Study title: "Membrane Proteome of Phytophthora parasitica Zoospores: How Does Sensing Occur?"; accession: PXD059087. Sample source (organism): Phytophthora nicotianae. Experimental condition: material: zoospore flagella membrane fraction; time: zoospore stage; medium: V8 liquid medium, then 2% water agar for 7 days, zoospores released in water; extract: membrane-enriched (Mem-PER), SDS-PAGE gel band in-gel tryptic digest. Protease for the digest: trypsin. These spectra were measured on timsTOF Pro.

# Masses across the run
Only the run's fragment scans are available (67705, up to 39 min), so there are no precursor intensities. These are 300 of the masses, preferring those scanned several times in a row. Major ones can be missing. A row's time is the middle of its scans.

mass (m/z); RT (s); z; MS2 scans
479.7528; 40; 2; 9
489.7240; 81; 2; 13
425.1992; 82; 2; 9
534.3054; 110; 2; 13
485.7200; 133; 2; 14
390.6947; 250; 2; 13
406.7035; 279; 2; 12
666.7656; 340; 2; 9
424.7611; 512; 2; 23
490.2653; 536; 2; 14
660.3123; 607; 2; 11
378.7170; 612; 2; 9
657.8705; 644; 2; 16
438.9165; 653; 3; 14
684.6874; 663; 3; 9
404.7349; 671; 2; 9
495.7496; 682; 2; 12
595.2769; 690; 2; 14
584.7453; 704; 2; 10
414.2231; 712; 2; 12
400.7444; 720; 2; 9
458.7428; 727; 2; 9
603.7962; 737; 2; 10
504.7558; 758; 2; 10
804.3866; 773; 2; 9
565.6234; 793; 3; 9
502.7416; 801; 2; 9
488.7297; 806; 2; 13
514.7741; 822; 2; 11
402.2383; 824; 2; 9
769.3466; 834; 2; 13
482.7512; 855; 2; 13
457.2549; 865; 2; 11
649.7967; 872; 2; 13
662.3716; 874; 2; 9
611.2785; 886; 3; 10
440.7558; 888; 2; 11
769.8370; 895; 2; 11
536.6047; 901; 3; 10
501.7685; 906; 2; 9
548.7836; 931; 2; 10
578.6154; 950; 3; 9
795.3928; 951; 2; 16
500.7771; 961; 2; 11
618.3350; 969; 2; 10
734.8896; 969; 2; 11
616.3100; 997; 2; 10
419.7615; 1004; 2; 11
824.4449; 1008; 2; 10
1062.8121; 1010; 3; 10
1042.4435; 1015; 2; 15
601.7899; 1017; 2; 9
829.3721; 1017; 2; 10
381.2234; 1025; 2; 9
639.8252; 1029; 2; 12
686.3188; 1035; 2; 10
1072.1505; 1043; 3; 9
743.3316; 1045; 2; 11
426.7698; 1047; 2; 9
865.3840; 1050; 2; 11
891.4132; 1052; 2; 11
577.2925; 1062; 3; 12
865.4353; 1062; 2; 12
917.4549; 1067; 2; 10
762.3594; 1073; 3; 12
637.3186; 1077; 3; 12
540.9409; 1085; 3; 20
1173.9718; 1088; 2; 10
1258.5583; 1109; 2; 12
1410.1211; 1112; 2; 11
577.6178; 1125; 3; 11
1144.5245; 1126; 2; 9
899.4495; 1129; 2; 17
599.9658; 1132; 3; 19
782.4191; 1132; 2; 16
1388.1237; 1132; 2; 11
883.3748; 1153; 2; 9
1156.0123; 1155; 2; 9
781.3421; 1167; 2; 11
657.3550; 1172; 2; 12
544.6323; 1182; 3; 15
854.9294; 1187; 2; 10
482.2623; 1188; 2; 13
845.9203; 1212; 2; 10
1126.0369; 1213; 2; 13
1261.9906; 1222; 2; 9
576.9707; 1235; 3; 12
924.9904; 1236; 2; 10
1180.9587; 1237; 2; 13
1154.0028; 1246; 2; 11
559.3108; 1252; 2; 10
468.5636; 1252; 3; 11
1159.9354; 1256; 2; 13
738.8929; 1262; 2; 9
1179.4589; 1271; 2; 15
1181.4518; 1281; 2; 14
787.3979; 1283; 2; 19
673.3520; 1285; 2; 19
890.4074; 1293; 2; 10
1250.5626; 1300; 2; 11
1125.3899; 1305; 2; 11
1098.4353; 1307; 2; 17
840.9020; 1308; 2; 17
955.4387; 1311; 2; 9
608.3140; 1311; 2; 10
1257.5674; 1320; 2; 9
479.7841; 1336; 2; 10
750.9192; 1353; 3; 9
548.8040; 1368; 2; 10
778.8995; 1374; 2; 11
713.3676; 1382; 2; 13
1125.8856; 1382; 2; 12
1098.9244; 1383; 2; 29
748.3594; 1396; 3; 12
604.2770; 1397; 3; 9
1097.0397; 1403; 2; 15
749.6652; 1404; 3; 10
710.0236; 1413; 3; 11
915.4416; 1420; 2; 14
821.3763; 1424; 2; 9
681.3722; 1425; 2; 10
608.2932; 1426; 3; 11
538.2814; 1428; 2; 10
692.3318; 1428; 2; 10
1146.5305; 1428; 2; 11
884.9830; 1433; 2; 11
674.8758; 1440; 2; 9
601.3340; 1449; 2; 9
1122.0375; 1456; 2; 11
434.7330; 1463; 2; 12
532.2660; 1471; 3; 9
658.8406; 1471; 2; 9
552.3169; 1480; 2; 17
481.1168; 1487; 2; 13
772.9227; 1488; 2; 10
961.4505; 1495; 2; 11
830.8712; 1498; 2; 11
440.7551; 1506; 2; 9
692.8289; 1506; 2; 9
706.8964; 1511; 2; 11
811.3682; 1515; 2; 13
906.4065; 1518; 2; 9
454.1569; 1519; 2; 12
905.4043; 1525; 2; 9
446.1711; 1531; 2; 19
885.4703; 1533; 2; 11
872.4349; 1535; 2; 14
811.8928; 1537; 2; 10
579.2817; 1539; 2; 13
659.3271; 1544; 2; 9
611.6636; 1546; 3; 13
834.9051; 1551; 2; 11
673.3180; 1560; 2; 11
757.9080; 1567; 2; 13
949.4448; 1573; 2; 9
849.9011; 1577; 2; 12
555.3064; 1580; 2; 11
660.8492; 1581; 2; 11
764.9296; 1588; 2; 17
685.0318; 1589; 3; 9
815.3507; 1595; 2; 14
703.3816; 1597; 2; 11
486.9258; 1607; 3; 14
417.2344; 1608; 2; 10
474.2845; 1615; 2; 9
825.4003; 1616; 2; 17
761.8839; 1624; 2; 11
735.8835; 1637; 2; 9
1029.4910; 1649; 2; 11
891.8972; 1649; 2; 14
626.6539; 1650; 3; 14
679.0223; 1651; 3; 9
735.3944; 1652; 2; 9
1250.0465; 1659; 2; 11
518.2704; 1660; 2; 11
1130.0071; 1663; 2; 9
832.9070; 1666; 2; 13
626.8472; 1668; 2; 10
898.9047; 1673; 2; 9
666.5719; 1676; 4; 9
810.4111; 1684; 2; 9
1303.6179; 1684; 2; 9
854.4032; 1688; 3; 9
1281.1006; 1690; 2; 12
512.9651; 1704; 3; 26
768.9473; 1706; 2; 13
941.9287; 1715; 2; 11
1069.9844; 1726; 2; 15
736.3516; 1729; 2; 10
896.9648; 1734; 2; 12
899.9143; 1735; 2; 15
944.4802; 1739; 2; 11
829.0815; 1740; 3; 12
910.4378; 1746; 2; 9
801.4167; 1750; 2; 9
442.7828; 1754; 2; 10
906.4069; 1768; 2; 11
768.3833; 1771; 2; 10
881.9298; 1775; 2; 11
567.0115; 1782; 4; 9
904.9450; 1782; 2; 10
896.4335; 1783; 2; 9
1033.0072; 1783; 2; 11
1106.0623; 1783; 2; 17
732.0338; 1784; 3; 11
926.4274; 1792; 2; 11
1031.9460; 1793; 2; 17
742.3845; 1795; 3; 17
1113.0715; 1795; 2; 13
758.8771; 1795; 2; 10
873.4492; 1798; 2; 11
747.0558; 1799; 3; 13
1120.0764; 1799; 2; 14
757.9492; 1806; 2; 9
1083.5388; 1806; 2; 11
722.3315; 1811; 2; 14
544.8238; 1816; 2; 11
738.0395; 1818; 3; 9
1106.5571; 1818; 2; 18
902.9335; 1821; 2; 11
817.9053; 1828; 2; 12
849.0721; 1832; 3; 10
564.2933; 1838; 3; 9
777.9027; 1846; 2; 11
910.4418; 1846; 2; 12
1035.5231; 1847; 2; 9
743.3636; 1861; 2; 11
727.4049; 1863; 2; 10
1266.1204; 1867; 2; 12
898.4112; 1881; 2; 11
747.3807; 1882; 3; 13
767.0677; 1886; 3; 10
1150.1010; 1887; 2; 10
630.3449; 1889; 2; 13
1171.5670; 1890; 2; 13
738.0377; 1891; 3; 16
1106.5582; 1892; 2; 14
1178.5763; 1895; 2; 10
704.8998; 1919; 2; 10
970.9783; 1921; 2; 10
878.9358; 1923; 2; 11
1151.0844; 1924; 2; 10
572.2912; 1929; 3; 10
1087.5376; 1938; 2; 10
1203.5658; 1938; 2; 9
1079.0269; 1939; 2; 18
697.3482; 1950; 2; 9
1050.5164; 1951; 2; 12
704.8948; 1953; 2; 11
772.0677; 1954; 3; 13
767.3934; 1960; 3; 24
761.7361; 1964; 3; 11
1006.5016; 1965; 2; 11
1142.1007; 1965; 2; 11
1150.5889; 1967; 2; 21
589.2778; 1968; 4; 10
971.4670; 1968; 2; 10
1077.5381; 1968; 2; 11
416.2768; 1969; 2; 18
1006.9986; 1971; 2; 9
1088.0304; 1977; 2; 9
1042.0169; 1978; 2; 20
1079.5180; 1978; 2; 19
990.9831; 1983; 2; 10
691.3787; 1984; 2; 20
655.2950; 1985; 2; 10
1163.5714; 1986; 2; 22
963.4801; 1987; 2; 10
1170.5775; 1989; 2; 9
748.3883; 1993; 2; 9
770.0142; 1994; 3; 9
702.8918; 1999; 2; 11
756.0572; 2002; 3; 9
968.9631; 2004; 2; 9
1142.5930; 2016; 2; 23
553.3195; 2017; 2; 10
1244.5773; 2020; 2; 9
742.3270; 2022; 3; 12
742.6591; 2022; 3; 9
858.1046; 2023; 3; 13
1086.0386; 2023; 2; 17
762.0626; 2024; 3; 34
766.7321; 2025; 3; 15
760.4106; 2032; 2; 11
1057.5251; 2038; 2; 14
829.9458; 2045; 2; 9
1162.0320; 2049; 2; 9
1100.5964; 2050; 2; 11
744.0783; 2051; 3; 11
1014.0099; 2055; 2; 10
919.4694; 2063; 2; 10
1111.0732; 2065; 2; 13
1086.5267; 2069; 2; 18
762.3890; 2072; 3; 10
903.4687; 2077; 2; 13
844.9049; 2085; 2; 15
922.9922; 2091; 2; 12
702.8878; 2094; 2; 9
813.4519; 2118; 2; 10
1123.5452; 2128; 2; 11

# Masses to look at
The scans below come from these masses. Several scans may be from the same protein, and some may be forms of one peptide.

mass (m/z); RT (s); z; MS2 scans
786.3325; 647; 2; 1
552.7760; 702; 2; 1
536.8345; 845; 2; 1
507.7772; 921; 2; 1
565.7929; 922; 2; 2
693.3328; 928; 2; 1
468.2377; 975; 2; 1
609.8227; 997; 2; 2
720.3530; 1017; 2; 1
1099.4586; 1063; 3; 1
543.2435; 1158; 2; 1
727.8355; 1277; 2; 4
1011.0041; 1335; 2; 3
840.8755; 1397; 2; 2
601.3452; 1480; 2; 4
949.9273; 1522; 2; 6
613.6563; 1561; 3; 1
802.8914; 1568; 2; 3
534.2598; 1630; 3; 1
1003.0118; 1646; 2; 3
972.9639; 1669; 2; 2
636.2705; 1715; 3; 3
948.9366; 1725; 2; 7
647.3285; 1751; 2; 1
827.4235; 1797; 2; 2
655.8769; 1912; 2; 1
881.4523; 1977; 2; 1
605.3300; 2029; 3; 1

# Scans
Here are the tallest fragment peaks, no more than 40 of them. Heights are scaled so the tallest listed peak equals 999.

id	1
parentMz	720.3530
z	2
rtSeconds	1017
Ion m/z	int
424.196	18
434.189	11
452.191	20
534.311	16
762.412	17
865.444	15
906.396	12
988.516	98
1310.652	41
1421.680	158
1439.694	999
Suggested sequence: EGGAHPELDYVPR (probable)
Source protein: Uncharacterized protein (L914_18886, W2I1X8)
Assigned peaks: y4 = 534.311, y6 +LD = 762.412, y8 +PE = 988.516, y12 = 1310.652, b5 = 452.191, b9 = 906.396, a5 = 424.196, parent = 1439.694

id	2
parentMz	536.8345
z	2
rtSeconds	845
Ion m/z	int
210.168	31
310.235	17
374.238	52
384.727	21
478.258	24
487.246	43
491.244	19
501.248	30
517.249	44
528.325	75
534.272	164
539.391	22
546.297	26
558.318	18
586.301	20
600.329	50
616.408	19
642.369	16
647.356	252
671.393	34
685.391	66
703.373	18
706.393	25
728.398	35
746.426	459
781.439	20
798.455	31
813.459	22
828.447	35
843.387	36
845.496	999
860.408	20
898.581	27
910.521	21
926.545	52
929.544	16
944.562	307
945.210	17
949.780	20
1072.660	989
Suggested sequence: KVVVLC(+57.02)NLK (secure)
Source protein: Tyrosine--tRNA ligase (AM587_10017211, A0A0W8DGH0)
Assigned peaks: y3 +NLK = 374.238, y4 +C(+57.02) = 534.272, y5 +L = 647.356, y6 +V = 746.426, y7 +V = 845.496, y8 +V = 944.562, b5 = 539.391, b7 +C(+57.02)N = 813.459, b8 +L = 926.545, y4-17 = 517.249, parent-17(2+) = 528.325, parent = 1072.660, internal-LC(+57.02)NL = 501.248

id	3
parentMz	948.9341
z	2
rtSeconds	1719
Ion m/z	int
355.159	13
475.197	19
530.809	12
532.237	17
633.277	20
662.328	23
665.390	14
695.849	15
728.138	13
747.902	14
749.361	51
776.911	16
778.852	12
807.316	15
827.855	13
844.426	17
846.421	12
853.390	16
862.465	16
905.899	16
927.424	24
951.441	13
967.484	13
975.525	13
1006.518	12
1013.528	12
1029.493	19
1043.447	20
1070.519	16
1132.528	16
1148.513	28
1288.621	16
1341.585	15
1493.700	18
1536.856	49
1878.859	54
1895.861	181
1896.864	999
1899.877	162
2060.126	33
Suggested sequence: SC(+71.04)AAAGTEC(+57.02)LISGWGNTK (outside chance)
Source protein: Trypsin (P00761, Sus scrofa), a common contaminant, if the peptide is right
Assigned peaks: y6 = 662.328, y7 +S = 749.361, y9 +LI = 975.525, y14 = 1493.700, b5 = 475.197, b7 +GT = 633.277, b11 = 1148.513, y8-18 = 844.426, parent = 1896.864

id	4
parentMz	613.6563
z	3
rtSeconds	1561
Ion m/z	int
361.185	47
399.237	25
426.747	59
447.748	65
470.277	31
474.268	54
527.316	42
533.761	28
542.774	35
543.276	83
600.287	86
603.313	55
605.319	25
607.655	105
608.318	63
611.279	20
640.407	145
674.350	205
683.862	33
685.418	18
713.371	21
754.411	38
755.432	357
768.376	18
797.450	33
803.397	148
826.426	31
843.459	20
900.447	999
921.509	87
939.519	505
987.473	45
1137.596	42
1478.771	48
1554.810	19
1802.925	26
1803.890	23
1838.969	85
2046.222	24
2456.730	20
Suggested sequence: GKVELLDPSPEAEIGER (secure)
Source protein: Tyrosine--tRNA ligase (AM587_10017211, A0A0W8DGH0)
Assigned peaks: y3 +GER = 361.185, y4 +I = 474.268, y5 +E = 603.313, y6 +A = 674.350, y7 +E = 803.397, y8 +P = 900.447, y9 +S = 987.473, y10(2+) +P = 542.774, y11(2+) +D = 600.287, y13(2+) +LL = 713.371, b5 = 527.316, b6 +L = 640.407, b7 +D = 755.432, b8(2+) +P = 426.747, b9 +S = 939.519, b14 = 1478.771, y10-18(2+) = 533.761, b9-18 = 921.509, parent-18(3+) = 607.655, parent = 1838.969

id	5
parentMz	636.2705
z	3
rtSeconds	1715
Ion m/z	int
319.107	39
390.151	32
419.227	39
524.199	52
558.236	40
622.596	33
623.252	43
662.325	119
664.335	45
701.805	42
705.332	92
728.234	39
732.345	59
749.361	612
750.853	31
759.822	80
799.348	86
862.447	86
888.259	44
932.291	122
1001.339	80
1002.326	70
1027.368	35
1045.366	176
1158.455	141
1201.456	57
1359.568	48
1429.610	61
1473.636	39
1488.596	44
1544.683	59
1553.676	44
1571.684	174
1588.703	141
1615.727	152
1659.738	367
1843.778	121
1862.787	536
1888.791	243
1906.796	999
Suggested sequence: SC(+57.02)AAAGTEC(+57.02)LISGWGNTK with an aluminium ion in place of three protons (+23.958 Da); the site is not settled (uncertain)
Source protein: Trypsin (P00761, Sus scrofa), a common contaminant, if the peptide is right
Assigned peaks: y4 = 419.227, y6 +GW = 662.325, y7 +S = 749.361, y8 +I = 862.447, y15 = 1588.703, y16 +A = 1659.738, b3 +SC(+57.02)A = 319.107, b4 +A = 390.151, b9 = 932.291, b10 +L = 1045.366, b11 +I = 1158.455, b14 +SGW = 1488.596, y7-17 = 732.345, y13-17 = 1429.610, y15-17 = 1571.684, b10-18 = 1027.368

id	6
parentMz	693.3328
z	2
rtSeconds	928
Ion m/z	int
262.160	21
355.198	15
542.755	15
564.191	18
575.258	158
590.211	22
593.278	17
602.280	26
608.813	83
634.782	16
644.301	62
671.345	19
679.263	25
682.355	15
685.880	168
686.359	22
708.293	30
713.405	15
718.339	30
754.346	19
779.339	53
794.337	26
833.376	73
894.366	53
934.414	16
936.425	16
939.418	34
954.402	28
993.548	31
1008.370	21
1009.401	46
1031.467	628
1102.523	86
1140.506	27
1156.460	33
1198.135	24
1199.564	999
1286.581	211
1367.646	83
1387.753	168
Suggested sequence: VSPAPTDDELDAR (secure)
Source protein: Uncharacterized protein (L914_15921, W2MME6)
Assigned peaks: y6 = 718.339, y7 +D = 833.376, y8 +T = 934.414, y9 +P = 1031.467, y11 +PA = 1199.564, y12 +S = 1286.581, b4 = 355.198, b11 = 1140.506, y10-18(2+) = 542.755, y12-18(2+) = 634.782

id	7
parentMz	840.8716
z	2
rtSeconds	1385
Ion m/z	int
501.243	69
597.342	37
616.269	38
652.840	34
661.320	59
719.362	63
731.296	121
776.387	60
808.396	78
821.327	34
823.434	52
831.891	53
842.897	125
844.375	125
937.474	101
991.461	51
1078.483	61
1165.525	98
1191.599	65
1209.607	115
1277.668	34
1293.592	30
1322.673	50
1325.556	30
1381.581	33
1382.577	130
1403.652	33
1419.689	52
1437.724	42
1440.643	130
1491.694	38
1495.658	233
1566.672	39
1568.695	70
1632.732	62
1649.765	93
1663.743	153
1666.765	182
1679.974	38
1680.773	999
Suggested sequence: NAIGC(+57.02)SSFIDDPNDR (secure)
Source protein: protein-serine/threonine phosphatase (L914_05798, W2NNG7)
Assigned peaks: y4 = 501.243, y5 +D = 616.269, y6 +D = 731.296, y7 +I = 844.375, y8 +F = 991.461, y9 +S = 1078.483, y10 +S = 1165.525, y11 +C(+57.02) = 1325.556, y12 +G = 1382.577, y13 +I = 1495.658, y14 +A = 1566.672

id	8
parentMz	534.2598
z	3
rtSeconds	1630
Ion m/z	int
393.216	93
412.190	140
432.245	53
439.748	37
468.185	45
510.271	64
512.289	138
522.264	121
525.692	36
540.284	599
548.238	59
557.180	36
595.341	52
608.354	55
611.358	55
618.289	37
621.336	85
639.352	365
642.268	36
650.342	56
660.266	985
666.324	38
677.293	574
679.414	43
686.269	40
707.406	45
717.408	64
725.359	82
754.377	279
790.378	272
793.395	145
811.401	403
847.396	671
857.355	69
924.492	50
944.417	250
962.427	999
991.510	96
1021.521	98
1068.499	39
Suggested sequence: no reliable match

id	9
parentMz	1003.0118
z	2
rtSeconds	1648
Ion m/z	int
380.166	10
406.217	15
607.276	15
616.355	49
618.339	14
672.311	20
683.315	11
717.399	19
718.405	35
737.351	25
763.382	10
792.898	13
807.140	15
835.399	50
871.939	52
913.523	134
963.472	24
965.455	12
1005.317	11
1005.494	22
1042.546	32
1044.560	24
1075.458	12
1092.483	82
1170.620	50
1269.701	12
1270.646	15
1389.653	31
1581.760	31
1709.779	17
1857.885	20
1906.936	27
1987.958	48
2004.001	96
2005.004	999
Suggested sequence: VYASGEEVQEPVTPIQMK (secure)
Source protein: Tyrosine--tRNA ligase (AM587_10017211, A0A0W8DGH0)
Assigned peaks: y3 +QMK = 406.217, y5 +PI = 616.355, y6 +T = 717.399, y8 +PV = 913.523, y9 +E = 1042.546, y10 +Q = 1170.620, y11 +V = 1269.701, y14(2+) +GEE = 792.898, y16(2+) +AS = 871.939, b6 = 607.276, b8 +EV = 835.399, b10 +QE = 1092.483, b13 +PVT = 1389.653, b10-17 = 1075.458, b15-18 = 1581.760, parent = 2005.004

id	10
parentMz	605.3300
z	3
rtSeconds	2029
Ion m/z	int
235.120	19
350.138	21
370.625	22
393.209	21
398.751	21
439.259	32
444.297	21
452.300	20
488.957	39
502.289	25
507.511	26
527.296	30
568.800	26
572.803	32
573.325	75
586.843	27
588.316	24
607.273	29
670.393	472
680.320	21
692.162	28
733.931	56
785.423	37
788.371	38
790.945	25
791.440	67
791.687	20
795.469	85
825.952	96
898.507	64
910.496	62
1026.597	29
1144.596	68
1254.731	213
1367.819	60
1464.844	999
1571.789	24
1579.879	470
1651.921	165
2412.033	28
Suggested sequence: YADPLLDKLDPEGVIR (secure)
Source protein: protein-serine/threonine phosphatase (L914_05798, W2NNG7)
Assigned peaks: y4 = 444.297, y6 +PE = 670.393, y7 +D = 785.423, y7(2+) = 393.209, y8 +L = 898.507, y9 +K = 1026.597, y11 +LD = 1254.731, y12 +L = 1367.819, y13 +P = 1464.844, y13(3+) = 488.957, y14 +D = 1579.879, y14(3+) = 527.296, y15(2+) +A = 825.952, b3 +YAD = 350.138, b7 = 788.371, b10 +KLD = 1144.596, b10(2+) = 572.803, internal-DPLL = 439.259

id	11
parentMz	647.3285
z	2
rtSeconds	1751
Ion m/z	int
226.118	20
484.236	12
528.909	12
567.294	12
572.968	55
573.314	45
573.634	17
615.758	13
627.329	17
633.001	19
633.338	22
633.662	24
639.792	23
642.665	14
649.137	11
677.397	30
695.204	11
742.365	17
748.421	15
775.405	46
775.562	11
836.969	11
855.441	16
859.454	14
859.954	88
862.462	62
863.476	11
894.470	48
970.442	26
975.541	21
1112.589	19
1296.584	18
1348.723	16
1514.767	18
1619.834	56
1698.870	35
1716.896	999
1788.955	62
Suggested sequence: not identified

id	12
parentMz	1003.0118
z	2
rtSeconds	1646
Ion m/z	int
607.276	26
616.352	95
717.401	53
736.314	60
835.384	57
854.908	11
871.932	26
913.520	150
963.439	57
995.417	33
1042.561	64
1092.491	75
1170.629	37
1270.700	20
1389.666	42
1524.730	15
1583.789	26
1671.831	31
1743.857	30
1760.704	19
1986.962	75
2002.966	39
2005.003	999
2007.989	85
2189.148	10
Same precursor as scan 9 and at about the same time. The peaks in common include scan 9's b10, b13, y5, y6, y8, y9, y10 and y16(2+).
Suggested sequence: VYASGEEVQEPVTPIQMK (secure)
Source protein: Tyrosine--tRNA ligase (AM587_10017211, A0A0W8DGH0)
Assigned peaks: y5 = 616.352, y6 +T = 717.401, y8 +PV = 913.520, y9 +E = 1042.561, y10 +Q = 1170.629, y15 = 1671.831, y16(2+) +A = 871.932, b6 = 607.276, b7 +E = 736.314, b8 +V = 835.384, b9 +Q = 963.439, b10 +E = 1092.491, b13 +PVT = 1389.666, parent = 2005.003

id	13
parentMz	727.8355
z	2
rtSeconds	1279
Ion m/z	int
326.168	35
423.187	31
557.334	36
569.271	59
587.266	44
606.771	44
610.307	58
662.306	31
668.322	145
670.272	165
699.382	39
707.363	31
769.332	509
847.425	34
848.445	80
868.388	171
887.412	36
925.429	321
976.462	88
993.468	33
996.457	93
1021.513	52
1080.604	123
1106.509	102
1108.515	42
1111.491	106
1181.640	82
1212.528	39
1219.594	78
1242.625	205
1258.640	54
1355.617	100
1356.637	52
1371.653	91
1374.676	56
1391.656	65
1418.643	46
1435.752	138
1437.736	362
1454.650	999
Suggested sequence: ELTDAGVVC(+57.02)YGDR (secure)
Source protein: TIR domain-containing protein (L917_00184, W2M1M0)
Assigned peaks: y5 = 670.272, y6 +V = 769.332, y7 +V = 868.388, y8 +G = 925.429, y9 +A = 996.457, y10 +D = 1111.491, y11 +T = 1212.528, y11(2+) = 606.771, b6 = 587.266, b10 = 1108.515, b3-18 = 326.168, b7-18 = 668.322

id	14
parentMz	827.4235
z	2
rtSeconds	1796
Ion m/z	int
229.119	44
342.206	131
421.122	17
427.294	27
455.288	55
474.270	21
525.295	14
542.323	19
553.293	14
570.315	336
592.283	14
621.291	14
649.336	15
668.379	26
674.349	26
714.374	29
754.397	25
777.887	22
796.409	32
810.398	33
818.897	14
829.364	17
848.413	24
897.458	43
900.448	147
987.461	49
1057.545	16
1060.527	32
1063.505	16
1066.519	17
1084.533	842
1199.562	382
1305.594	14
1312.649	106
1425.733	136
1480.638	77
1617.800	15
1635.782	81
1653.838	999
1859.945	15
Compared with scan 4, this peptide measures about 185.11 Da lighter. Shared peaks include scan 4's y4, y6 and y8. Moved by the same mass: that scan's b5 to 342.206 (b3 here), b6 to 455.288 (b4 here), b7 to 570.315 (b5 here), b9 to 754.397 (b7 here).
Suggested sequence: VELLDPSPEAEIGER (secure)
Source protein: Tyrosine--tRNA ligase (AM587_10017211, A0A0W8DGH0)
Assigned peaks: y4 = 474.270, y6 +AE = 674.349, y8 +PE = 900.448, y10 +PS = 1084.533, y11 +D = 1199.562, y12 +L = 1312.649, y13 +L = 1425.733, y14(2+) +E = 777.887, b2 +VE = 229.119, b3 +L = 342.206, b4 +L = 455.288, b5 +D = 570.315, b7 +PS = 754.397, y10-18 = 1066.519, a4 = 427.294, a5 = 542.323, parent = 1653.838

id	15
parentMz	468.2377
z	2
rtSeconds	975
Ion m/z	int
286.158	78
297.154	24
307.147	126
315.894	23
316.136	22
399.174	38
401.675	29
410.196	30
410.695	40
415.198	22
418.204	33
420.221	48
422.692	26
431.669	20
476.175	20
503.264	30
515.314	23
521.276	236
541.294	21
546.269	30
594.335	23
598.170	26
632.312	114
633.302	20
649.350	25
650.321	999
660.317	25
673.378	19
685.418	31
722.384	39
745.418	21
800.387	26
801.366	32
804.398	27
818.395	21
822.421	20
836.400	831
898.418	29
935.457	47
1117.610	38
Suggested sequence: VWETLC(+57.02)K (secure)
Source protein: Tyrosine--tRNA ligase (AM587_10017211, A0A0W8DGH0)
Assigned peaks: y2 +C(+57.02)K = 307.147, y4 +TL = 521.276, y5 +E = 650.321, y6 +W = 836.400, b2 +VW = 286.158, b3 +E = 415.198, y4-18 = 503.264, y5-18 = 632.312, y5-17 = 633.302, y6-18 = 818.395, y6-17(2+) = 410.196

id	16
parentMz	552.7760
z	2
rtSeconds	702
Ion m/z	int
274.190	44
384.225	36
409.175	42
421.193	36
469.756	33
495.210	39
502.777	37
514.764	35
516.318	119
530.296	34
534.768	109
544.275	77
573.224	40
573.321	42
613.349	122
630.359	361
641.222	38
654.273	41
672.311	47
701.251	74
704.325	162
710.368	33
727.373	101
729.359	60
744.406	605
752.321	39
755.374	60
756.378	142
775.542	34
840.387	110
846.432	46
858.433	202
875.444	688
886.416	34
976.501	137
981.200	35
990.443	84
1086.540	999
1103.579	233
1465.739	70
Suggested sequence: QTMNNELVR (secure)
Source protein: TIR domain-containing protein (L917_00184, W2M1M0)
Assigned peaks: y2 +VR = 274.190, y4 +EL = 516.318, y5 +N = 630.359, y6 +N = 744.406, y7 +M = 875.444, y8 +T = 976.501, y6-17 = 727.373, y7-17 = 858.433, b6-17 = 701.251, parent-17(2+) = 544.275

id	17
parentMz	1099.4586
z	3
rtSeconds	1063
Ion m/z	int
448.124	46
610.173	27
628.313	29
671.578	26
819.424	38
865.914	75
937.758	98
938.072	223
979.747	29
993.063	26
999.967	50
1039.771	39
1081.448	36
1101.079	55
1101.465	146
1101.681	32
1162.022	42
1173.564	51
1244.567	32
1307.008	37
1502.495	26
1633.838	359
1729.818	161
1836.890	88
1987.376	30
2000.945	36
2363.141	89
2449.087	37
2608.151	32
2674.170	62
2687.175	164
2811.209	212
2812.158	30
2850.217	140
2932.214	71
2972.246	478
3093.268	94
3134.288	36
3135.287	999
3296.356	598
Suggested sequence: no confident match

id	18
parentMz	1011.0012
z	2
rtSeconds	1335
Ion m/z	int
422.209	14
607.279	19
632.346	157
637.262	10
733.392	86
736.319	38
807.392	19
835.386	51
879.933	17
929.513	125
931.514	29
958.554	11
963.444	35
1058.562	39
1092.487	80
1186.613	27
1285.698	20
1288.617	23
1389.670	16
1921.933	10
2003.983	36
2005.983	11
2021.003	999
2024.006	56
Relative to scan 9, this peptide measures about 15.98 Da heavier. Recurring here: scan 9's b6, b8, b10 and b13. Moved by the same mass: that scan's y5 to 632.346, y6 to 733.392, y8 to 929.513, y10 to 1186.613, y11 to 1285.698.
Suggested sequence: VYASGEEVQEPVTPIQM(+15.99)K (secure)
Source protein: Tyrosine--tRNA ligase (AM587_10017211, A0A0W8DGH0)
Assigned peaks: y3 +QM(+15.99)K = 422.209, y5 +PI = 632.346, y6 +T = 733.392, y8 +PV = 929.513, y9 +E = 1058.562, y10 +Q = 1186.613, y11 +V = 1285.698, y16(2+) = 879.933, y17 +Y = 1921.933, b6 = 607.279, b7 +E = 736.319, b8 +V = 835.386, b9 +Q = 963.444, b10 +E = 1092.487, b12 +PV = 1288.617, b13 +T = 1389.670, a8 = 807.392, parent = 2021.003

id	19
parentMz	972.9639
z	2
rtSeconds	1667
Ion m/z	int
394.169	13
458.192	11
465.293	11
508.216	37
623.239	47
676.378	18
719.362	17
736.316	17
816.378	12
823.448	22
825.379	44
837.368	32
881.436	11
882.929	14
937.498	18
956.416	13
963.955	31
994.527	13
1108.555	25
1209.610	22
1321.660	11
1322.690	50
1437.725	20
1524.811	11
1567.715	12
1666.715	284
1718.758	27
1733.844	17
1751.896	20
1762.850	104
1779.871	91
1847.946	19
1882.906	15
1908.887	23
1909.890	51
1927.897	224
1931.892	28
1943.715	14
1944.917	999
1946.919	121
Suggested sequence: IITHPNFNGNTLDNDIM(+15.99) (secure)
Source protein: Trypsin (P00761, Sus scrofa), a common contaminant
Assigned peaks: y3 +DIM(+15.99) = 394.169, y4 +N = 508.216, y5 +D = 623.239, y6 +L = 736.316, y7 +T = 837.368, y15 = 1718.758, b4 = 465.293, b6 +PN = 676.378, b7 +F = 823.448, b8 +N = 937.498, b9 +G = 994.527, b10 +N = 1108.555, b11 +T = 1209.610, b12 +L = 1322.690, b13 +D = 1437.725, b13(2+) = 719.362, b16 +NDI = 1779.871, b15-17(2+) = 825.379, b16-17 = 1762.850, b16-18(2+) = 881.436, parent-18(2+) = 963.955, parent = 1944.917, internal-LDND = 458.192

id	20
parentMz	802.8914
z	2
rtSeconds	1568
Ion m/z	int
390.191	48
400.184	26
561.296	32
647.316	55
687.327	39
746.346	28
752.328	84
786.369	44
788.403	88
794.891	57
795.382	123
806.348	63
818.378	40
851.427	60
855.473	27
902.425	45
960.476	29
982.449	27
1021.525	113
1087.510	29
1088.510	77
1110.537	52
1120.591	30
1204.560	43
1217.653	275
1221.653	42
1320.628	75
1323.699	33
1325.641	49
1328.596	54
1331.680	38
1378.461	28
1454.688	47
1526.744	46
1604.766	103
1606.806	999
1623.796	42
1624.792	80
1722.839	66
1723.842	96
Suggested sequence: LFQQWDPEASGAQK (probable)
Source protein: TIR domain-containing protein (L917_00184, W2M1M0)
Assigned peaks: y6 = 561.296, y9 +DPE = 902.425, y10 +W = 1088.510, y13(2+) +FQQ = 746.346, b6 = 818.378, parent = 1604.766

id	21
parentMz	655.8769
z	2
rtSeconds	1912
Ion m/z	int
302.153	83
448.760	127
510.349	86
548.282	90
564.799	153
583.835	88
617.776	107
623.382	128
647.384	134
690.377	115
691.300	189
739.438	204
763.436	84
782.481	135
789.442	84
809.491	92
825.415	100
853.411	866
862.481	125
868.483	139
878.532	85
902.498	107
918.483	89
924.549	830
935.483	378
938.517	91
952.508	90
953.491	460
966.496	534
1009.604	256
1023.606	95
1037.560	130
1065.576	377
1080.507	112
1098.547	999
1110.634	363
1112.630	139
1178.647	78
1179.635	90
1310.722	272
Suggested sequence: no confident match

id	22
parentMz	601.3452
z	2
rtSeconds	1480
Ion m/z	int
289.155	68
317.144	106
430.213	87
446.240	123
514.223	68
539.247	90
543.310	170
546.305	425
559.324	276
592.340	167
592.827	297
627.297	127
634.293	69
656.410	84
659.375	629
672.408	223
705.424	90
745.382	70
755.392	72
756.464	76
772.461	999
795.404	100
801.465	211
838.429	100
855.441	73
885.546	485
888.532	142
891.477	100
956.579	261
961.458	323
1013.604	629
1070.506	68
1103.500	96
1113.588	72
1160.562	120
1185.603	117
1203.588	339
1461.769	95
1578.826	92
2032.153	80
Suggested sequence: STGAILLVANDK (secure)
Source protein: Tyrosine--tRNA ligase (AM587_10017211, A0A0W8DGH0)
Assigned peaks: y6 = 659.375, y7 +L = 772.461, y8 +I = 885.546, y9 +A = 956.579, y10 +G = 1013.604, b4 = 317.144, b6 +IL = 543.310, b7 +L = 656.410, parent-18(2+) = 592.340, parent-17(2+) = 592.827

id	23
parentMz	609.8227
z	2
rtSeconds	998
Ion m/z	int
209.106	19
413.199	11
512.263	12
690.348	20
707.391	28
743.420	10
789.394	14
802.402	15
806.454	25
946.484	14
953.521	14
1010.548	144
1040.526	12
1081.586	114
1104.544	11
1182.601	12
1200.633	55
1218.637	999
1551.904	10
Suggested sequence: HAGFVQQLYR (secure)
Source protein: TIR domain-containing protein (L917_00184, W2M1M0)
Assigned peaks: y5 = 707.391, y6 +V = 806.454, y7 +F = 953.521, y8 +G = 1010.548, y9 +A = 1081.586, b2 +HA = 209.106, b4 +GF = 413.199, b5 +V = 512.263, y5-17 = 690.348

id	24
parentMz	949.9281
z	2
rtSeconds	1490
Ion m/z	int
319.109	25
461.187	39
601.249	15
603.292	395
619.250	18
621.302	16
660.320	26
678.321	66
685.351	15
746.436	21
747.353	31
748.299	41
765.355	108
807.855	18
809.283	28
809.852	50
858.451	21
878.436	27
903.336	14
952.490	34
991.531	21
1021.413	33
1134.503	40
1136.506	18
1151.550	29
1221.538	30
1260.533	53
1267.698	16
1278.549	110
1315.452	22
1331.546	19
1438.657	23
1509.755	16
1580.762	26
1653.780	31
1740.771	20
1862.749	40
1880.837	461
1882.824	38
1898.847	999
Suggested sequence: SC(+57.02)AAAGTEC(+57.02)LISGW(+15.99)GNTK (favoured)
Source protein: Trypsin (P00761, Sus scrofa), a common contaminant, if the peptide is right
Assigned peaks: y5 = 621.302, y6 +G = 678.321, y7 +S = 765.355, y8 +I = 878.436, y9 +L = 991.531, y10 +C(+57.02) = 1151.550, y13 +GTE = 1438.657, y15 +AA = 1580.762, b3 +SC(+57.02)A = 319.109, b5 +AA = 461.187, b7 +GT = 619.250, b8 +E = 748.299, b10 +C(+57.02)L = 1021.413, b11 +I = 1134.503, b12 +S = 1221.538, b13 +G = 1278.549, y5-18 = 603.292, y6-18 = 660.320, y7-18 = 747.353, b7-18 = 601.249, b13-18 = 1260.533, parent = 1898.847

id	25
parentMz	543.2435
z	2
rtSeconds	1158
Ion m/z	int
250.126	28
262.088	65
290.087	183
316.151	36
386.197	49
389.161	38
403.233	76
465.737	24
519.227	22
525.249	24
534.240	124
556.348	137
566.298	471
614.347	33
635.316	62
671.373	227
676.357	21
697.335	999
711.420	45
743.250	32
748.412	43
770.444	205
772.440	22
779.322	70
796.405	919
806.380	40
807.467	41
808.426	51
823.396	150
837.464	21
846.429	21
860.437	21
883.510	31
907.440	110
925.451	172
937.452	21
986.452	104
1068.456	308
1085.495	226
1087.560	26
Suggested sequence: C(+57.02)EVMYLDR (secure)
Source protein: Tyrosine--tRNA ligase (AM587_10017211, A0A0W8DGH0)
Assigned peaks: y3 +LDR = 403.233, y4 +Y = 566.298, y5 +M = 697.335, y6 +V = 796.405, y7 +E = 925.451, y7-18 = 907.440, a2 = 262.088, parent-18(2+) = 534.240

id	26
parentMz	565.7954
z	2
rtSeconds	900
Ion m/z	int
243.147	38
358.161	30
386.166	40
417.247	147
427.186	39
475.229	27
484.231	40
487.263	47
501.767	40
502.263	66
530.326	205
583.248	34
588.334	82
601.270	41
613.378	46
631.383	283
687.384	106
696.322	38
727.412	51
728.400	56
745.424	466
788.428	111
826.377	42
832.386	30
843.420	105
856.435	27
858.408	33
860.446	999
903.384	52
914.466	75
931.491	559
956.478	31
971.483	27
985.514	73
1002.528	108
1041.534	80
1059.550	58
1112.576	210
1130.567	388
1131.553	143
Suggested sequence: AGAADNTIELR (secure)
Source protein: protein-serine/threonine phosphatase (L914_05798, W2NNG7)
Assigned peaks: y3 +ELR = 417.247, y4 +I = 530.326, y5 +T = 631.383, y6 +N = 745.424, y7 +D = 860.446, y8 +A = 931.491, y9 +A = 1002.528, y9(2+) = 501.767, y10 +G = 1059.550, b5 = 386.166, b10 = 956.478, y5-18 = 613.378, y6-18 = 727.412, y6-17 = 728.400, y7-17 = 843.420, y8-17 = 914.466, y10-18 = 1041.534, b7-18 = 583.248

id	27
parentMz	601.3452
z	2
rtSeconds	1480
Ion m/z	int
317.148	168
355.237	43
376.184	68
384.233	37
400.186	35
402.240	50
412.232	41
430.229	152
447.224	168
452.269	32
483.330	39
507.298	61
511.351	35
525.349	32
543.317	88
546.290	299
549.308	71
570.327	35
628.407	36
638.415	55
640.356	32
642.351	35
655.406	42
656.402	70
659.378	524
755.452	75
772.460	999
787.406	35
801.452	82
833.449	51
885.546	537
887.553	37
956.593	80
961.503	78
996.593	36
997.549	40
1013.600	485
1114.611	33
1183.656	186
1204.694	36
The same precursor as scan 22 and at about the same time. Shared peaks include scan 22's b4, b6, b7, y6, y7, y8, y9 and y10.
Suggested sequence: STGAILLVANDK (secure)
Source protein: Tyrosine--tRNA ligase (AM587_10017211, A0A0W8DGH0)
Assigned peaks: y3 +NDK = 376.184, y4 +A = 447.224, y5 +V = 546.290, y6 +L = 659.378, y7 +L = 772.460, y8 +I = 885.546, y9 +A = 956.593, y10 +G = 1013.600, y10(2+) = 507.298, b4 = 317.148, b5 +I = 430.229, b6 +L = 543.317, b7 +L = 656.402, y6-17 = 642.351, y10-17 = 996.593, y11-17(2+) = 549.308, a5 = 402.240, a7 = 628.407, internal-GAIL = 355.237, internal-VAND = 400.186

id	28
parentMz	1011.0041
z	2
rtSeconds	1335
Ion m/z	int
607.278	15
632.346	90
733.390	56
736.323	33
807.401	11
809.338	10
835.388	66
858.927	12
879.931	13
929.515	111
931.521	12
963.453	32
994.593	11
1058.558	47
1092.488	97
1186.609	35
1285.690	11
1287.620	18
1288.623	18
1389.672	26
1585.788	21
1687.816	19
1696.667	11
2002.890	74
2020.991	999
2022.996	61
Same precursor as scan 18 and at about the same time. Shared peaks include that scan's b13, y5, y6, y8, y9, y10, y11 and y16(2+).
Suggested sequence: VYASGEEVQEPVTPIQM(+15.99)K (secure)
Source protein: Tyrosine--tRNA ligase (AM587_10017211, A0A0W8DGH0)
Assigned peaks: y5 = 632.346, y6 +T = 733.390, y8 +PV = 929.515, y9 +E = 1058.558, y10 +Q = 1186.609, y11 +V = 1285.690, y15 = 1687.816, y16(2+) +A = 879.931, b6 = 607.278, b7 +E = 736.323, b8 +V = 835.388, b9 +Q = 963.453, b10 +E = 1092.488, b12 +PV = 1288.623, b13 +T = 1389.672, parent = 2020.991

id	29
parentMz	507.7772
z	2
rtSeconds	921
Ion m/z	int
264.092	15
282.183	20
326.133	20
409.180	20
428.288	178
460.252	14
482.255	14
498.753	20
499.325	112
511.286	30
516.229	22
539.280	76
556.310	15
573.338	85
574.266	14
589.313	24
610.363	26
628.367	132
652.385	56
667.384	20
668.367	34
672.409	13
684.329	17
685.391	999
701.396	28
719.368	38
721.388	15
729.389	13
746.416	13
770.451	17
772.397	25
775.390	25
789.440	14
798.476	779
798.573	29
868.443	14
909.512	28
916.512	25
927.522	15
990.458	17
Suggested sequence: SEIGEAPALK (secure)
Source protein: Uncharacterized protein (L914_18886, W2I1X8)
Assigned peaks: y4 = 428.288, y5 +A = 499.325, y6 +E = 628.367, y7 +G = 685.391, y8 +I = 798.476, y9 +E = 927.522, b5 = 516.229, b7 +AP = 684.329, b9 +AL = 868.443, y6-18 = 610.363, y7-18 = 667.384, y7-17 = 668.367, y9-18 = 909.512, internal-PAL = 282.183

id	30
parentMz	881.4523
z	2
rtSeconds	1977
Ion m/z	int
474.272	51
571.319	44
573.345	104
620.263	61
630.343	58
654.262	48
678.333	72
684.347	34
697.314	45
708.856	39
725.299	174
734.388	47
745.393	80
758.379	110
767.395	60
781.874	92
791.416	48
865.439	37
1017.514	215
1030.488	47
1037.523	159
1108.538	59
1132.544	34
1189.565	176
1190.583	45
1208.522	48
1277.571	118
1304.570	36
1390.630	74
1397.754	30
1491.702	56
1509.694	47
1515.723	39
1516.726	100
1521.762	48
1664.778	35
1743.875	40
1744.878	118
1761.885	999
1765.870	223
Suggested sequence: FVVQVGDPELGNAFNR (secure)
Source protein: ubiquitinyl hydrolase 1 (AM587_10012811, A0A0W8D2F7)
Assigned peaks: y6 = 678.333, y7 +L = 791.416, y9 +PE = 1017.514, y10 +D = 1132.544, y11 +G = 1189.565, y13(2+) +QV = 708.856, y14(2+) +V = 758.379, b4 = 474.272, b5 +V = 573.345, b7 +GD = 745.393

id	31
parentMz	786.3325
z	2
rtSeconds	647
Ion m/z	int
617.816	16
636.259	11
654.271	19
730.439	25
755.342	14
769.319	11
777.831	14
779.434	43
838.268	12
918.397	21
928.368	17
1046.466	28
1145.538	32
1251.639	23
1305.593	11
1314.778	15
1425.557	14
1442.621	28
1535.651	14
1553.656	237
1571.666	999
Suggested sequence: EHC(+57.02)VQYEGC(+57.02)YVK (probable)
Source protein: protein-serine/threonine phosphatase (L914_05798, W2NNG7)
Assigned peaks: y6 = 755.342, y7 +Y = 918.397, y8 +Q = 1046.466, y9 +V = 1145.538, y11 +HC(+57.02) = 1442.621, b5 = 654.271, b11 = 1425.557, b5-18 = 636.259, b7-18 = 928.368, parent-17(2+) = 777.831, parent = 1571.666

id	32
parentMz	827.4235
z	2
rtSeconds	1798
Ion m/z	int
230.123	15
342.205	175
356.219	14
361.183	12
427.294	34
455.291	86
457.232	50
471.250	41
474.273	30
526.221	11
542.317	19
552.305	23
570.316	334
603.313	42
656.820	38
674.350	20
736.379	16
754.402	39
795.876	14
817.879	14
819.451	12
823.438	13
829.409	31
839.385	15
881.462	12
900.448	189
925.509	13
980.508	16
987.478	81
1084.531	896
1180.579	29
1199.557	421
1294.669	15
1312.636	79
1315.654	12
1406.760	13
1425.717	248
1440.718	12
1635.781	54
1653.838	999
The same precursor as scan 14 and at about the same time. Shared peaks include scan 14's b7, y4, y6, y8, y10, y11, y12 and y13.
Suggested sequence: VELLDPSPEAEIGER (secure)
Source protein: Tyrosine--tRNA ligase (AM587_10017211, A0A0W8DGH0)
Assigned peaks: y3 +GER = 361.183, y4 +I = 474.273, y5 +E = 603.313, y6 +A = 674.350, y8 +PE = 900.448, y9 +S = 987.478, y10 +P = 1084.531, y11 +D = 1199.557, y12 +L = 1312.636, y12(2+) = 656.820, y13 +L = 1425.717, b3 +VEL = 342.205, b4 +L = 455.291, b5 +D = 570.316, b7 +PS = 754.402, b9 +PE = 980.508, b11 +AE = 1180.579, b5-18 = 552.305, a4 = 427.294, a5 = 542.317, parent = 1653.838, internal-ELL = 356.219, internal-ELLD = 471.250

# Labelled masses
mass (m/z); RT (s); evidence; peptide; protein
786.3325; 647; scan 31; EHC(+57.02)VQYEGC(+57.02)YVK; protein-serine/threonine phosphatase (W2NNG7)
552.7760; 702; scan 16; QTMNNELVR; TIR domain-containing protein (W2M1M0)
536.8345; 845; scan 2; KVVVLC(+57.02)NLK; Tyrosine--tRNA ligase (A0A0W8DGH0)
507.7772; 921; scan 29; SEIGEAPALK; Uncharacterized protein (W2I1X8)
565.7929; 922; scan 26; AGAADNTIELR; protein-serine/threonine phosphatase (W2NNG7)
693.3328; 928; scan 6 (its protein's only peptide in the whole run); VSPAPTDDELDAR; Uncharacterized protein (W2MME6) (rests on one peptide)
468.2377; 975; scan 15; VWETLC(+57.02)K; Tyrosine--tRNA ligase (A0A0W8DGH0)
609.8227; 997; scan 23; HAGFVQQLYR; TIR domain-containing protein (W2M1M0)
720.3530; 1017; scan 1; EGGAHPELDYVPR; Uncharacterized protein (W2I1X8)
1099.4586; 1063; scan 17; not assigned; -
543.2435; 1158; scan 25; C(+57.02)EVMYLDR; Tyrosine--tRNA ligase (A0A0W8DGH0)
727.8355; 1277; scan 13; ELTDAGVVC(+57.02)YGDR; TIR domain-containing protein (W2M1M0)
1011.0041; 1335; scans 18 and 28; VYASGEEVQEPVTPIQM(+15.99)K; Tyrosine--tRNA ligase (A0A0W8DGH0)
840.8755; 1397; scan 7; NAIGC(+57.02)SSFIDDPNDR; protein-serine/threonine phosphatase (W2NNG7)
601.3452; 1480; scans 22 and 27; STGAILLVANDK; Tyrosine--tRNA ligase (A0A0W8DGH0)
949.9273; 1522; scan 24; SC(+57.02)AAAGTEC(+57.02)LISGW(+15.99)GNTK (uncertain); Trypsin (P00761) of Sus scrofa, a contaminant, if the peptide is right
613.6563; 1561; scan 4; GKVELLDPSPEAEIGER; Tyrosine--tRNA ligase (A0A0W8DGH0)
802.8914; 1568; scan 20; LFQQWDPEASGAQK; TIR domain-containing protein (W2M1M0)
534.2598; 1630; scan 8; not assigned; -
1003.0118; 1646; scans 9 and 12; VYASGEEVQEPVTPIQMK; Tyrosine--tRNA ligase (A0A0W8DGH0)
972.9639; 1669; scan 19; IITHPNFNGNTLDNDIM(+15.99); Trypsin (P00761) of Sus scrofa, a contaminant
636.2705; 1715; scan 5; SC(+57.02)AAAGTEC(+57.02)LISGWGNTK and an aluminium ion in place of three protons (+23.958 Da), position not fixed by the fragments (only a guess); Trypsin (P00761) of Sus scrofa, a contaminant, if the peptide is right
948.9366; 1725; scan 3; SC(+71.04)AAAGTEC(+57.02)LISGWGNTK (only a guess); Trypsin (P00761) of Sus scrofa, a contaminant, if the peptide is right
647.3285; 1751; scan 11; not assigned; -
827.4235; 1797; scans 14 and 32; VELLDPSPEAEIGER; Tyrosine--tRNA ligase (A0A0W8DGH0)
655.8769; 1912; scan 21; not assigned; -
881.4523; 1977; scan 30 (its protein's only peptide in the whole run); FVVQVGDPELGNAFNR; ubiquitinyl hydrolase 1 (A0A0W8D2F7) (rests on one peptide)
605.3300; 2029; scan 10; YADPLLDKLDPEGVIR; protein-serine/threonine phosphatase (W2NNG7)

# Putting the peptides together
- Scans 1 and 29: 2 peptides of Uncharacterized protein (L914_18886, W2I1X8). These scans cover residues 52-64 and 72-81 of its 81 residues.
- Scans 2, 4, 9, 12, 14, 15, 18, 22, 25, 27, 28 and 32: 7 peptides of Tyrosine--tRNA ligase (AM587_10017211, A0A0W8DGH0). These scans cover residues 67-75, 84-130, 134-140 and 148-155 of its 177 residues.
- Scans 7, 10, 26 and 31: 4 peptides of protein-serine/threonine phosphatase (L914_05798, W2NNG7). These scans cover residues 133-143, 225-240, 246-257 and 285-299 of its 328 residues.
- Scans 13, 16, 20 and 23: 4 peptides of TIR domain-containing protein (L917_00184, W2M1M0). These scans cover residues 1006-1019, 1030-1052 and 1083-1091 of its 1252 residues.